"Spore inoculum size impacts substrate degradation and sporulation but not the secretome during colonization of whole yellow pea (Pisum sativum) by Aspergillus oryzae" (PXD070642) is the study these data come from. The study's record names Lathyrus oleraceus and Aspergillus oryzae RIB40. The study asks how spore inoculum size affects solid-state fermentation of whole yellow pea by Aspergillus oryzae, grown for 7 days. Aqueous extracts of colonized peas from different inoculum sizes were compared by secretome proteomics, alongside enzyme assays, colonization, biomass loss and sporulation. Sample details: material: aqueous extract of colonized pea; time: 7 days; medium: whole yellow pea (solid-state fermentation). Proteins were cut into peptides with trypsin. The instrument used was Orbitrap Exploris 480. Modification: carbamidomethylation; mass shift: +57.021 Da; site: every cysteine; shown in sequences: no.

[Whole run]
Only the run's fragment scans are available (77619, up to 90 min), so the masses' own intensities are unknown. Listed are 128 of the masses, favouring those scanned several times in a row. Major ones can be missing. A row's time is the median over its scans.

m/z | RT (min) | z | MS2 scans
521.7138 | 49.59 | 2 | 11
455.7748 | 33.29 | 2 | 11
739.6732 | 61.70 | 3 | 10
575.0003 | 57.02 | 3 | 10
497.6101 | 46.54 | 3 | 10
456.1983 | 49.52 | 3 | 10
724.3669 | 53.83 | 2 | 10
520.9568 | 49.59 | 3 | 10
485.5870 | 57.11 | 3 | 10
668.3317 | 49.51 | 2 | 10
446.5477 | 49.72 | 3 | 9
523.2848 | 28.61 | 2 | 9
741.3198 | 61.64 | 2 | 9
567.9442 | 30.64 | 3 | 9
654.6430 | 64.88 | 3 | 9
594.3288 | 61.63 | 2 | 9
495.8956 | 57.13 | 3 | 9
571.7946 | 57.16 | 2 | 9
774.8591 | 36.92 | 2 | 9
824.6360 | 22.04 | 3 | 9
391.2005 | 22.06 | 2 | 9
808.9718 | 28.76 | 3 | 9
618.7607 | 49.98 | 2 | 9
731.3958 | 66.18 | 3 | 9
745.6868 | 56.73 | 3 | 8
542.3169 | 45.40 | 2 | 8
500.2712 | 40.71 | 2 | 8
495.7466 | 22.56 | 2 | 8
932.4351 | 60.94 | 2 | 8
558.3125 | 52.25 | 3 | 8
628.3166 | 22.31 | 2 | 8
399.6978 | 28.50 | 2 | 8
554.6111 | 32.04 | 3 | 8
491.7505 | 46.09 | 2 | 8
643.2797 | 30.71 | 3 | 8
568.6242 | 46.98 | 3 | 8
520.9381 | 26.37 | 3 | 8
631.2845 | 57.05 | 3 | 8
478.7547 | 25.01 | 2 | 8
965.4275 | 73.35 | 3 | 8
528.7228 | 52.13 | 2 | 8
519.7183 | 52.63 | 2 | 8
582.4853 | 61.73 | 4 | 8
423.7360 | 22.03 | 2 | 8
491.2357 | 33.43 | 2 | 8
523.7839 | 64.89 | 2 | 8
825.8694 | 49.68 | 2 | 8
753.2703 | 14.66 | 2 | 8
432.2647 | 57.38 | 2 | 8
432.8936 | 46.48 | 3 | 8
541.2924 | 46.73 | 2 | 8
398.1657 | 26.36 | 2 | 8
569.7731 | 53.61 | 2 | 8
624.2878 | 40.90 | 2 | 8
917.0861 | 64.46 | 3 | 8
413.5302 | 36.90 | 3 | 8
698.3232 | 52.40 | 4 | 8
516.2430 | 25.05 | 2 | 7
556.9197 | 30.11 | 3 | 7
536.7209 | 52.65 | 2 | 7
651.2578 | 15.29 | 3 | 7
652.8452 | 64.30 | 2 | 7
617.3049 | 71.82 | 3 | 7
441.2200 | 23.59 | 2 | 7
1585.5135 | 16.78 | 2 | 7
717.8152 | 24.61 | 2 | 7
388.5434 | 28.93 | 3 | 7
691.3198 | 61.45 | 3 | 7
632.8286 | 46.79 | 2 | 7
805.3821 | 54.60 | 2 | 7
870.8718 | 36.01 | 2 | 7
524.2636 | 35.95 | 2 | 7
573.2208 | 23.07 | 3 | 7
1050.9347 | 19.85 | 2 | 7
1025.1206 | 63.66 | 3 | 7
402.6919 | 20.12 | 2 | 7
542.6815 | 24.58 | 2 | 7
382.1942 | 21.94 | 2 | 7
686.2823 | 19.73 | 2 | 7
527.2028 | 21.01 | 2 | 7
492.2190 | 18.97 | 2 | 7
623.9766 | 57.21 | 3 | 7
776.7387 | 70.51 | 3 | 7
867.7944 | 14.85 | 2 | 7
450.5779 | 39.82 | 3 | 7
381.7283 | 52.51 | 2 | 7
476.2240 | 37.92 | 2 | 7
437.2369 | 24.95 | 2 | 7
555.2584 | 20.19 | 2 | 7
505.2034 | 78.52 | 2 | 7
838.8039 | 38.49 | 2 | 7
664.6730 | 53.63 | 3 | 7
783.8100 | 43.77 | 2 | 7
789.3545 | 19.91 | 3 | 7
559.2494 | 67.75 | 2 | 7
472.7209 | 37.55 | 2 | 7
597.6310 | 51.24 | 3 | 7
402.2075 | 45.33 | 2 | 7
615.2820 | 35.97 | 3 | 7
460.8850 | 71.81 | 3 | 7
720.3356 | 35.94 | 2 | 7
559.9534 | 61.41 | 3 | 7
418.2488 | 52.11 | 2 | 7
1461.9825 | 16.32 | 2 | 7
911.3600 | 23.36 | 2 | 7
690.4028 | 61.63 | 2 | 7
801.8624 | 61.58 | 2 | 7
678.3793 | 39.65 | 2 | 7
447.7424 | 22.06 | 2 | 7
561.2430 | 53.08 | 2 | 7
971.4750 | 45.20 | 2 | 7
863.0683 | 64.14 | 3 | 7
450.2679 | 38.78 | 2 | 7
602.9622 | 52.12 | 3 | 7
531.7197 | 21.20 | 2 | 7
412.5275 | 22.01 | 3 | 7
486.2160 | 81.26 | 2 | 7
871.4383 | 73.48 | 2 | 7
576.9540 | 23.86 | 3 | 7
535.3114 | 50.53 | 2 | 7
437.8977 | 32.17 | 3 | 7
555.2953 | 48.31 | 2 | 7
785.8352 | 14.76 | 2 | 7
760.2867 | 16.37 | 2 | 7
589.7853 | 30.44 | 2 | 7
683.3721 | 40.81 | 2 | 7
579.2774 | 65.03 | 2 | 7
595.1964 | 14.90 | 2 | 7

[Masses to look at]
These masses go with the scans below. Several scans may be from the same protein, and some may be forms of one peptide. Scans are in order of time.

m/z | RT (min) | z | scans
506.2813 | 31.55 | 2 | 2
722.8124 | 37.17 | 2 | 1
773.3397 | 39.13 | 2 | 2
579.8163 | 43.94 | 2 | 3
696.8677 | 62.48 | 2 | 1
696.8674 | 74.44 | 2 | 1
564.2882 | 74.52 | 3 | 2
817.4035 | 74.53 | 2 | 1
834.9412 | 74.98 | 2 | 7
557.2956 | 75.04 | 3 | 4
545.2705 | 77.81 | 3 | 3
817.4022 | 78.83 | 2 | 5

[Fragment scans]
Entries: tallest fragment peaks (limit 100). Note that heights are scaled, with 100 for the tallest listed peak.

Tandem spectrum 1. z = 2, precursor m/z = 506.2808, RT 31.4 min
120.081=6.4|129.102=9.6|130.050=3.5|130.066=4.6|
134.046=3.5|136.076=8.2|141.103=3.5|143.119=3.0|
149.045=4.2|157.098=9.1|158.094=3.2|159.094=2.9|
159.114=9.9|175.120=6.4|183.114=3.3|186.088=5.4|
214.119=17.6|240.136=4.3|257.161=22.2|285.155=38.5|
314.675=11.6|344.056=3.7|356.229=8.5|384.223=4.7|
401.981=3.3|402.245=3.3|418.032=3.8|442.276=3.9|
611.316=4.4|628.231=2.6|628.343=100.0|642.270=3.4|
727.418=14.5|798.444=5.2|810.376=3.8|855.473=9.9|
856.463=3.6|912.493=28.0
Candidate: VGGAVPENLR 0.99
Marked peaks:
* 129.102 = a2
* 157.098 = b2
* 158.094 = y1-NH3
* 175.120 = y1
* 186.088 = internal-GGA
* 214.119 = b3
* 257.161 = a4
* 285.155 = b4
* 314.675 = y5²⁺
* 356.229 = a5
* 384.223 = b5
* 402.245 = y3
* 611.316 = y5-NH3
* 628.343 = y5
* 727.418 = y6
* 798.444 = y7
* 855.473 = y8
* 912.493 = y9

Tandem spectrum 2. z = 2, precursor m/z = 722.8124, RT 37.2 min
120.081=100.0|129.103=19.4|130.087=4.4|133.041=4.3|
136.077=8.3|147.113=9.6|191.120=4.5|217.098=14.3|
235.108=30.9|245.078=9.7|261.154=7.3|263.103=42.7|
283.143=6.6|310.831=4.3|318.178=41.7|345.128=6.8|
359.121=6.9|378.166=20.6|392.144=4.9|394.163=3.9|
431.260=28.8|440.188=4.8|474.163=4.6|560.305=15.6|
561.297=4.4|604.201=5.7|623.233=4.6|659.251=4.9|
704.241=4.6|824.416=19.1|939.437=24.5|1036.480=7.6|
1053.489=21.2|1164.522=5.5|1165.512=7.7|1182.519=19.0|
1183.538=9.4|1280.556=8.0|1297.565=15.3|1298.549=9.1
Candidate: FDENDTYEIGNK 0.99
Marked peaks:
* 120.081 = Imm-F
* 129.103 = y1-H2O
* 130.087 = y1-NH3
* 136.077 = Imm-Y
* 147.113 = y1
* 235.108 = a2
* 245.078 = internal-DE
* 261.154 = y2
* 263.103 = b2
* 318.178 = y3
* 359.121 = internal-DEN
* 392.144 = b3
* 394.163 = internal-TYE
* 431.260 = y4
* 560.305 = y5
* 704.241 = b6-H2O
* 824.416 = y7
* 939.437 = y8
* 1053.489 = y9
* 1164.522 = y10-H2O
* 1165.512 = y10-NH3
* 1182.519 = y10
* 1297.565 = y11

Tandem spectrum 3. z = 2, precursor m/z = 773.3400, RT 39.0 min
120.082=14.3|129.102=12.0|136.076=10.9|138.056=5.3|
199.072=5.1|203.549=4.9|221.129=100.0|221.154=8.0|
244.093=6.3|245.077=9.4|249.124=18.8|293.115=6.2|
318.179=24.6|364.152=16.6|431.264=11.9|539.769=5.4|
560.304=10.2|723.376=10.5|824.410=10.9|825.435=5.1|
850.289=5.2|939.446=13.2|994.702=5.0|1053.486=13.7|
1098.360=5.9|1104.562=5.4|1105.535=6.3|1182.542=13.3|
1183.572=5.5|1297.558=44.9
Compared with scan 2, the neutral mass is about 101.06 Da heavier. Shared peaks include scan 2's y3, y4, y5, y7, y8, y9, y10 and y11. Shifted by that mass: scan 2's b2 to 364.152 (b3 here).
Candidate: TFDENDTYEIGNK 0.99
Marked peaks:
* 120.082 = Imm-F
* 129.102 = y1-H2O
* 136.076 = Imm-Y
* 221.129 = a2
* 244.093 = internal-EN
* 245.077 = internal-DE
* 249.124 = b2
* 293.115 = internal-YE
* 318.179 = y3
* 364.152 = b3
* 431.264 = y4
* 560.304 = y5
* 723.376 = y6
* 824.410 = y7
* 939.446 = y8
* 1053.486 = y9
* 1182.542 = y10
* 1297.558 = y11

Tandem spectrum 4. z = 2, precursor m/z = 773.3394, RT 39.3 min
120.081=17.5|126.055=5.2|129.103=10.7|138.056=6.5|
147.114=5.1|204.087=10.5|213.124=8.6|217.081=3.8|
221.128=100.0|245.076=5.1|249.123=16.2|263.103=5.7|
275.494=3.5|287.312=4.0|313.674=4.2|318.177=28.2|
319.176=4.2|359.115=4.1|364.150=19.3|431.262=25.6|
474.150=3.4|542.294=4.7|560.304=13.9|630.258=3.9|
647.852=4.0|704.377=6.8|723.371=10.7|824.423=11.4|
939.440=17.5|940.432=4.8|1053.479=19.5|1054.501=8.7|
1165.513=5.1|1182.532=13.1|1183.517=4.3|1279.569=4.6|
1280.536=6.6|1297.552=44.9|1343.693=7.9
The same precursor as scan 3 and at about the same time. The peaks in common include that scan's y4, y5, y6, y7, y8, y9, y10 and y11.
Candidate: TFDENDTYEIGNK 0.99
Marked peaks:
* 120.081 = Imm-F
* 129.103 = y1-H2O
* 147.114 = y1
* 217.081 = internal-DT
* 221.128 = a2
* 245.076 = internal-DE
* 249.123 = b2
* 263.103 = internal-FD
* 318.177 = y3
* 364.150 = b3
* 431.262 = y4
* 474.150 = internal-DEND
* 542.294 = y5-H2O
* 560.304 = y5
* 723.371 = y6
* 824.423 = y7
* 939.440 = y8
* 1053.479 = y9
* 1165.513 = y10-NH3
* 1182.532 = y10
* 1280.536 = y11-NH3
* 1297.552 = y11

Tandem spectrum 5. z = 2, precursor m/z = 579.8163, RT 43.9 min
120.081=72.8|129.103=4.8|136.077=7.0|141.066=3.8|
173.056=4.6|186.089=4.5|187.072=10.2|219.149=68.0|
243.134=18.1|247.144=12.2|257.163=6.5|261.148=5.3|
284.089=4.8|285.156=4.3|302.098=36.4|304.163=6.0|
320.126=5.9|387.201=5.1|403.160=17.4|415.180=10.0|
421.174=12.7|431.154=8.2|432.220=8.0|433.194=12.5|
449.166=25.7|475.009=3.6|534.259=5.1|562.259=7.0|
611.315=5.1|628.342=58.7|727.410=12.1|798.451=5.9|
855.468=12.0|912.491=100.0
Compared with scan 1, this peptide measures about 147.07 Da heavier. The peaks in common include scan 1's y6, y7, y8 and y9. Moved by the same mass: scan 1's b2 to 304.163 (b3 here), b4 to 432.220 (b5 here).
Candidate: FVGGAVPENLR 0.99
Marked peaks:
* 120.081 = Imm-F
* 186.089 = internal-GGA
* 219.149 = a2
* 247.144 = b2
* 285.156 = internal-VGGA
* 304.163 = b3
* 432.220 = b5
* 611.315 = y5-NH3
* 628.342 = b7
* 727.410 = y6
* 798.451 = y7
* 855.468 = y8
* 912.491 = y9

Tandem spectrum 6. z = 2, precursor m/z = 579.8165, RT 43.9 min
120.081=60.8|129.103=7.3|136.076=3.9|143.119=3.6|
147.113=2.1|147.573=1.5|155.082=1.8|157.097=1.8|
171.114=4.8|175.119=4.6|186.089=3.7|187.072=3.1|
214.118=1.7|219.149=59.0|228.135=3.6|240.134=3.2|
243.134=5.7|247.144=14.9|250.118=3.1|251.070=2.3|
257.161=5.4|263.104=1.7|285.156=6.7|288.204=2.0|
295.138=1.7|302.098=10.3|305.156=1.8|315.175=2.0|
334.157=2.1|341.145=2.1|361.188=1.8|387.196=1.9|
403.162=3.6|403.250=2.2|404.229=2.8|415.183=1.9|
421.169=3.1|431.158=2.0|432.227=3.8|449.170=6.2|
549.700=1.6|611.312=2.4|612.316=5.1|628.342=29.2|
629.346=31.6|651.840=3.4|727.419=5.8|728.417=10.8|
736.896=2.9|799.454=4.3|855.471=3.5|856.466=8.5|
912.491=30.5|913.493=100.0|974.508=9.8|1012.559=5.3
The same precursor as scan 5 and at about the same time. Shared peaks include scan 5's b2, b5, b7, y6, y8 and y9.
Candidate: FVGGAVPENLR 0.99
Marked peaks:
* 120.081 = Imm-F
* 129.103 = internal-VG-CO
* 143.119 = internal-AV-CO
* 157.097 = internal-VG
* 171.114 = internal-AV
* 175.119 = y1
* 186.089 = internal-GGA
* 214.118 = internal-VGG
* 219.149 = a2
* 228.135 = internal-NL
* 247.144 = b2
* 285.156 = internal-VGGA
* 288.204 = y2
* 341.145 = internal-PEN
* 361.188 = b4
* 404.229 = a5
* 432.227 = b5
* 611.312 = y5-NH3
* 628.342 = b7
* 727.419 = y6
* 855.471 = y8
* 912.491 = y9

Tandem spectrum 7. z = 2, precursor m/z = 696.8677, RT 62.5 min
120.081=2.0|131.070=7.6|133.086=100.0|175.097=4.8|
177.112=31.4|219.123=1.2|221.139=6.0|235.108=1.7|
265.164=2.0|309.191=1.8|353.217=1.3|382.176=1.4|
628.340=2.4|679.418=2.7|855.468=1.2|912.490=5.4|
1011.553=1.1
Compared with scan 1, this peptide measures about 381.17 Da heavier. Shared peaks include that scan's y5, y8 and y9.
Candidate: SFFVGGAVPENLR 0.90
Marked peaks:
* 120.081 = Imm-F
* 235.108 = b2
* 382.176 = b3
* 628.340 = y5
* 855.468 = y8
* 912.490 = y9
* 1011.553 = y10

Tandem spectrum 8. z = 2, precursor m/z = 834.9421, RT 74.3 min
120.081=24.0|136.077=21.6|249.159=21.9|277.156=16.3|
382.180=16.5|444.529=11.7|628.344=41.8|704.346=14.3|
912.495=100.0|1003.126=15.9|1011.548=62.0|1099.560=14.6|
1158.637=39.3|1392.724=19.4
Against scan 7, this peptide measures about 276.15 Da heavier. Recurring here: that scan's y5, y9 and y10.
Candidate: IYSFFVGGAVPENLR 0.90
Marked peaks:
* 120.081 = Imm-F
* 136.077 = Imm-Y
* 249.159 = a2
* 277.156 = b2
* 382.180 = internal-SFF
* 628.344 = y5
* 912.495 = y9
* 1011.548 = y10
* 1158.637 = y11
* 1392.724 = y13

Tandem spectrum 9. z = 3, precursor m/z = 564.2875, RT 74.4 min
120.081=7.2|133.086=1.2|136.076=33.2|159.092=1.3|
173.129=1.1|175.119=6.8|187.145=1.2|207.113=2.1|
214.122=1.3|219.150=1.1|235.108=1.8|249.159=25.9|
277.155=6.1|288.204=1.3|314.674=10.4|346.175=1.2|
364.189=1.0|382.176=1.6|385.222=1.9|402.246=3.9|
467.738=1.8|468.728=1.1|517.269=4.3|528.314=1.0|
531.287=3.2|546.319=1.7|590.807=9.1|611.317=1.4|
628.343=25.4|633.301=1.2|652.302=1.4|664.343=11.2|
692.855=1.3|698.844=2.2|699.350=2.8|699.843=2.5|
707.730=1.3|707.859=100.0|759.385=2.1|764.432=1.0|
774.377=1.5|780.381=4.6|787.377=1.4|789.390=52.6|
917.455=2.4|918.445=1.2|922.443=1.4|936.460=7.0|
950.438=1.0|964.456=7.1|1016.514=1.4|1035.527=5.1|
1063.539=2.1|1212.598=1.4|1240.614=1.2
Candidate: no peptide assigned

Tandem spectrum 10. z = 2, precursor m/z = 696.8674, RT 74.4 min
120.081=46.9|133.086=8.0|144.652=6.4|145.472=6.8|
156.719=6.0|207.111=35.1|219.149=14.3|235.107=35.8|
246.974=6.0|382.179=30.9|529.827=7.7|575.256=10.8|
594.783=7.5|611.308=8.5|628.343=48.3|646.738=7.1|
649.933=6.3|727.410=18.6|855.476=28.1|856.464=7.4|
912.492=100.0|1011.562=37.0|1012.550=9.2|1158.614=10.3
Same precursor as scan 7, but 12 min later. The peaks in common include that scan's b2, b3, y5, y8, y9 and y10.
Candidate: SFFVGGAVPENLR 0.99
Marked peaks:
* 120.081 = Imm-F
* 207.111 = a2
* 235.107 = b2
* 382.179 = b3
* 611.308 = y5-NH3
* 628.343 = y5
* 727.410 = y6
* 855.476 = y8
* 912.492 = y9
* 1011.562 = y10
* 1158.614 = y11

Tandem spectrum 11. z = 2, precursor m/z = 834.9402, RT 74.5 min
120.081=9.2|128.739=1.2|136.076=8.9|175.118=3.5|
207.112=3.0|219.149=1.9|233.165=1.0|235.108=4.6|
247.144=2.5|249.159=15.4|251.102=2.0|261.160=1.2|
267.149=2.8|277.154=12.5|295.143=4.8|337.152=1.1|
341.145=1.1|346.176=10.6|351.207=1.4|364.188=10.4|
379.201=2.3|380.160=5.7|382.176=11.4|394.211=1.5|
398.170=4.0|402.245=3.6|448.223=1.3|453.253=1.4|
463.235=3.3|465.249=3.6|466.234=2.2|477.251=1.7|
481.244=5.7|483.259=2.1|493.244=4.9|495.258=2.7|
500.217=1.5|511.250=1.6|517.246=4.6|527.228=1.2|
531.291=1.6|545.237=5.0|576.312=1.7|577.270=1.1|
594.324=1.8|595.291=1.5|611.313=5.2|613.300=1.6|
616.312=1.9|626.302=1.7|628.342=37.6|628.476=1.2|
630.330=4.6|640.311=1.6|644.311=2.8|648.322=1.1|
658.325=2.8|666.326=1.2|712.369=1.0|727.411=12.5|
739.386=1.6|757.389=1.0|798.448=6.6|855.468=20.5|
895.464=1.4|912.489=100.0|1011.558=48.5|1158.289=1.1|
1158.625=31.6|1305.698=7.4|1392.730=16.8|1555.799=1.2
The same precursor as scan 8 and at about the same time. Recurring here: scan 8's b2, y5, y9, y10, y11 and y13.
Candidate: IYSFFVGGAVPENLR 0.99
Marked peaks:
* 120.081 = Imm-F
* 136.076 = Imm-Y
* 175.118 = y1
* 207.112 = internal-SF-CO
* 219.149 = internal-FV-CO
* 235.108 = internal-SF
* 247.144 = internal-FV
* 249.159 = a2
* 251.102 = internal-YS
* 267.149 = internal-FF-CO
* 277.154 = b2
* 295.143 = internal-FF
* 341.145 = internal-PEN
* 346.176 = b3-H2O
* 364.188 = b3
* 380.160 = internal-YSF-H2O
* 382.176 = internal-SFF
* 394.211 = internal-FFV
* 398.170 = internal-YSF
* 402.245 = y3
* 481.244 = internal-SFFV
* 483.259 = a4
* 493.244 = b4-H2O
* 511.250 = b4
* 531.291 = y4
* 545.237 = internal-YSFF
* 611.313 = y5-NH3
* 628.342 = y5
* 630.330 = a5
* 640.311 = b5-H2O
* 658.325 = b5
* 727.411 = y6
* 739.386 = b6-H2O
* 757.389 = b6
* 798.448 = y7
* 855.468 = y8
* 895.464 = y9-NH3
* 912.489 = y9
* 1011.558 = y10
* 1158.625 = y11
* 1305.698 = y12
* 1392.730 = y13
* 1555.799 = y14

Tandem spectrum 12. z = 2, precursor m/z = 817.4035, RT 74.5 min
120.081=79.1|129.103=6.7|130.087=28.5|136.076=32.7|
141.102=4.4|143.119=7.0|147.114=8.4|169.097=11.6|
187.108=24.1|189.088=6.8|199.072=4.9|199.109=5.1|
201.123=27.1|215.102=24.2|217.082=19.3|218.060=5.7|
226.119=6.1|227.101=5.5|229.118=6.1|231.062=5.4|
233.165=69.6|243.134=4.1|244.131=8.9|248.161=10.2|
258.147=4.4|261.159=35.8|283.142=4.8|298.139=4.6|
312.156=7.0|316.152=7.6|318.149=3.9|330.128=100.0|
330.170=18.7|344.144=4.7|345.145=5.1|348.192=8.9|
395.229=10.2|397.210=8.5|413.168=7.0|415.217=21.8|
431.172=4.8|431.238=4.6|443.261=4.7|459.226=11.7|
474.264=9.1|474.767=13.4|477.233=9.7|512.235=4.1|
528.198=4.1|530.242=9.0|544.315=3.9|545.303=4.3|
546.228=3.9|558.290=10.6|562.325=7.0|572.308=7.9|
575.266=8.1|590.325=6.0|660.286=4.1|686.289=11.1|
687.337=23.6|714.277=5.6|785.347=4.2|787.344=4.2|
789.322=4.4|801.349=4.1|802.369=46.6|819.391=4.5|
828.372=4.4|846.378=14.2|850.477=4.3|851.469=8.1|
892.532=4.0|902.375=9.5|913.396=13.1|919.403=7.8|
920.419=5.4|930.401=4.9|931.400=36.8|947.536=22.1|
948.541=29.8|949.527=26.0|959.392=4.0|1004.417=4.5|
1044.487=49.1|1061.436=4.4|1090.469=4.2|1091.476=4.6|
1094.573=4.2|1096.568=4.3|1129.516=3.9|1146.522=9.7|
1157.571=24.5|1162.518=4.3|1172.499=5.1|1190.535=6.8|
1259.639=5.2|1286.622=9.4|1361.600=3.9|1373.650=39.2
Candidate: FLSELLEDEYFTK 0.99
Marked peaks:
* 120.081 = Imm-F
* 129.103 = y1-H2O
* 130.087 = y1-NH3
* 136.076 = Imm-Y
* 147.114 = y1
* 189.088 = internal-SE-CO
* 199.072 = internal-SE-H2O
* 201.123 = internal-LS
* 217.082 = internal-SE
* 233.165 = a2
* 243.134 = internal-EL
* 248.161 = y2
* 261.159 = b2
* 348.192 = b3
* 395.229 = y3
* 459.226 = b4-H2O
* 477.233 = b4
* 558.290 = y4
* 562.325 = a5
* 572.308 = b5-H2O
* 590.325 = b5
* 687.337 = y5
* 785.347 = y6-NH3
* 802.369 = y6
* 913.396 = y7-H2O
* 931.400 = y7
* 1044.487 = y8
* 1157.571 = y9
* 1286.622 = y10
* 1373.650 = y11

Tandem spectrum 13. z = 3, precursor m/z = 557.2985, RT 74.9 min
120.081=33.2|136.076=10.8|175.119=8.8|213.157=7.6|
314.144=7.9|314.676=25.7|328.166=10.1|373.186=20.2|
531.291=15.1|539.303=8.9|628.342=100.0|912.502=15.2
Candidate: IYSFFVGGAVPENLR as its M+1 isotope 0.90
Marked peaks:
* 120.081 = Imm-F
* 136.076 = Imm-Y
* 175.119 = y1
* 314.676 = y5²⁺
* 531.291 = y4
* 628.342 = y5
* 912.502 = y9

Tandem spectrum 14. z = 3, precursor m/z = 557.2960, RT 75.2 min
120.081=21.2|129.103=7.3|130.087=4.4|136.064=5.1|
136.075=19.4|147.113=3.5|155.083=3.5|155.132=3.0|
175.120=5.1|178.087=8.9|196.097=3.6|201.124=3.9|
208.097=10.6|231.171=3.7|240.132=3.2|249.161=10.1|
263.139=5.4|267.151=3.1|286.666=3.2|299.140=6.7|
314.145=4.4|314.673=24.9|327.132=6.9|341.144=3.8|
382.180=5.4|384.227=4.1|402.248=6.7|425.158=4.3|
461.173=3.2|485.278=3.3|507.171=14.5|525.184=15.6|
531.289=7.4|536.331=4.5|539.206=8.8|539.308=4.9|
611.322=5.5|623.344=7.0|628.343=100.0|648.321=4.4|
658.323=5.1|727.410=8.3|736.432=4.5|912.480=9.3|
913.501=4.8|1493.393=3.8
Candidate: IYSFFVGGAVPENLR as its M+1 isotope 0.99
Marked peaks:
* 120.081 = Imm-F
* 136.075 = Imm-Y
* 175.120 = y1
* 249.161 = a2
* 314.673 = y5²⁺
* 341.144 = internal-PEN
* 402.248 = y3
* 531.289 = y4
* 611.322 = y5-NH3
* 628.343 = y5
* 658.323 = b5
* 727.410 = y6
* 912.480 = y9

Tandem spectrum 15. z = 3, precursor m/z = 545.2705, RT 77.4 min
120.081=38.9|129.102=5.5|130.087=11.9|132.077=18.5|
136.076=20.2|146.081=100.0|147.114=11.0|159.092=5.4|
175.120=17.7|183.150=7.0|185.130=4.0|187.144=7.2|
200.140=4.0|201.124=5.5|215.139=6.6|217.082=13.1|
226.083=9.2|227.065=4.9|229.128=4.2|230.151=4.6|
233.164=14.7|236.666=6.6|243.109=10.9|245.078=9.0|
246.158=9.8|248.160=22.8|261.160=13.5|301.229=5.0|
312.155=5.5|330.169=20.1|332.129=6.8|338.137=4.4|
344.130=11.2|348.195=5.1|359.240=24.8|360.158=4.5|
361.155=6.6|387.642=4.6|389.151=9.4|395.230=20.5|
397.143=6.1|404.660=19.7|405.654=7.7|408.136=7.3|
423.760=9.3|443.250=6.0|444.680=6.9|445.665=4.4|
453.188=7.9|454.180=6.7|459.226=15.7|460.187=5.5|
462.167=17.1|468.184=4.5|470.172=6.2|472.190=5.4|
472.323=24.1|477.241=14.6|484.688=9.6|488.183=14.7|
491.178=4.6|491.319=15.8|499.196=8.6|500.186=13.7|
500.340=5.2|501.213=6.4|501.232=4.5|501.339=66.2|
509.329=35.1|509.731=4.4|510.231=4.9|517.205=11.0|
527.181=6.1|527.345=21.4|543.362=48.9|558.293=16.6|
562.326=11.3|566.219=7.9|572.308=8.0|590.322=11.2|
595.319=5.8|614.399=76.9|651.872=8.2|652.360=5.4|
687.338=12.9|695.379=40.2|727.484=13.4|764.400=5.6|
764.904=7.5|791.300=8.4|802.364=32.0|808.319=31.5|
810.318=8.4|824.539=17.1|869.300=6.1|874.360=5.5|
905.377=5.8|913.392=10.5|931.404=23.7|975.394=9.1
The same neutral mass as scan 12, at another charge, but 3 min later. Recurring here: that scan's b5, y1, y2, y3, y4, y5, y6 and y7.
Candidate: FLSELLEDEYFTK 0.99
Marked peaks:
* 120.081 = Imm-F
* 129.102 = y1-H2O
* 130.087 = y1-NH3
* 136.076 = Imm-Y
* 147.114 = y1
* 230.151 = y2-H2O
* 233.164 = a2
* 248.160 = y2
* 261.160 = b2
* 312.155 = internal-LSE-H2O
* 330.169 = internal-LSE
* 348.195 = b3
* 395.230 = y3
* 443.250 = internal-LSEL
* 459.226 = b4-H2O
* 477.241 = b4
* 558.293 = y4
* 562.326 = a5
* 572.308 = b5-H2O
* 590.322 = b5
* 687.338 = y5
* 802.364 = y6
* 913.392 = y7-H2O
* 931.404 = y7

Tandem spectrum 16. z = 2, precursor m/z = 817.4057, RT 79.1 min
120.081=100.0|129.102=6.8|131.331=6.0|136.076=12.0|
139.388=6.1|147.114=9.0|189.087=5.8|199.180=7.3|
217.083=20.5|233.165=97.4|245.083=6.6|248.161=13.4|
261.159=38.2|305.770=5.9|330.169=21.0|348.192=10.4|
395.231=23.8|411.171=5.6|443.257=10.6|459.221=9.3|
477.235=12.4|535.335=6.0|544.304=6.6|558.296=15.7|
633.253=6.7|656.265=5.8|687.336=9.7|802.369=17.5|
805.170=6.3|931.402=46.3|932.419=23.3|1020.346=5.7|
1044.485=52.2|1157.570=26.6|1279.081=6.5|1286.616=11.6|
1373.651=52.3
Same precursor as scan 12, but 5 min later. The peaks in common include that scan's y4, y5, y6, y7, y8, y9, y10 and y11.
Candidate: FLSELLEDEYFTK 0.99
Marked peaks:
* 120.081 = Imm-F
* 129.102 = y1-H2O
* 136.076 = Imm-Y
* 147.114 = y1
* 189.087 = internal-SE-CO
* 217.083 = internal-SE
* 233.165 = a2
* 248.161 = y2
* 261.159 = b2
* 330.169 = internal-LSE
* 348.192 = b3
* 395.231 = y3
* 459.221 = b4-H2O
* 477.235 = b4
* 558.296 = y4
* 687.336 = y5
* 802.369 = y6
* 931.402 = y7
* 1044.485 = y8
* 1157.570 = y9
* 1286.616 = y10
* 1373.651 = y11

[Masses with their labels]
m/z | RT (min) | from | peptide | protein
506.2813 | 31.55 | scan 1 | VGGAVPENLR | Acid phosphatase (Q2U0U6)
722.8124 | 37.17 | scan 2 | FDENDTYEIGNK | Acid phosphatase (Q2U0U6)
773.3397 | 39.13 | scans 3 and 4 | TFDENDTYEIGNK | Acid phosphatase (Q2U0U6)
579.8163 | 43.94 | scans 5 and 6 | FVGGAVPENLR | Acid phosphatase (Q2U0U6)
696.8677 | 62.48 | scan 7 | SFFVGGAVPENLR | Acid phosphatase (Q2U0U6)
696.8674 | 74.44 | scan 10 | SFFVGGAVPENLR | Acid phosphatase (Q2U0U6)
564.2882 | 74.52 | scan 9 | not assigned | -
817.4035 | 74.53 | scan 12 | FLSELLEDEYFTK | Acid phosphatase (Q2U0U6)
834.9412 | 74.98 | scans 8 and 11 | IYSFFVGGAVPENLR | Acid phosphatase (Q2U0U6)
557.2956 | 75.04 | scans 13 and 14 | IYSFFVGGAVPENLR as its M+1 isotope | Acid phosphatase (Q2U0U6)
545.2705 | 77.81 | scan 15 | FLSELLEDEYFTK | Acid phosphatase (Q2U0U6)
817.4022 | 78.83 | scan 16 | FLSELLEDEYFTK | Acid phosphatase (Q2U0U6)

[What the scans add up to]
- Scans 1, 2, 3, 4, 5, 6, 7, 8, 10, 11, 12, 13, 14, 15 and 16: 7 peptides of Acid phosphatase (AO090011000300, Q2U0U6). These scans cover residues 230-242 and 249-276 of its 418 residues.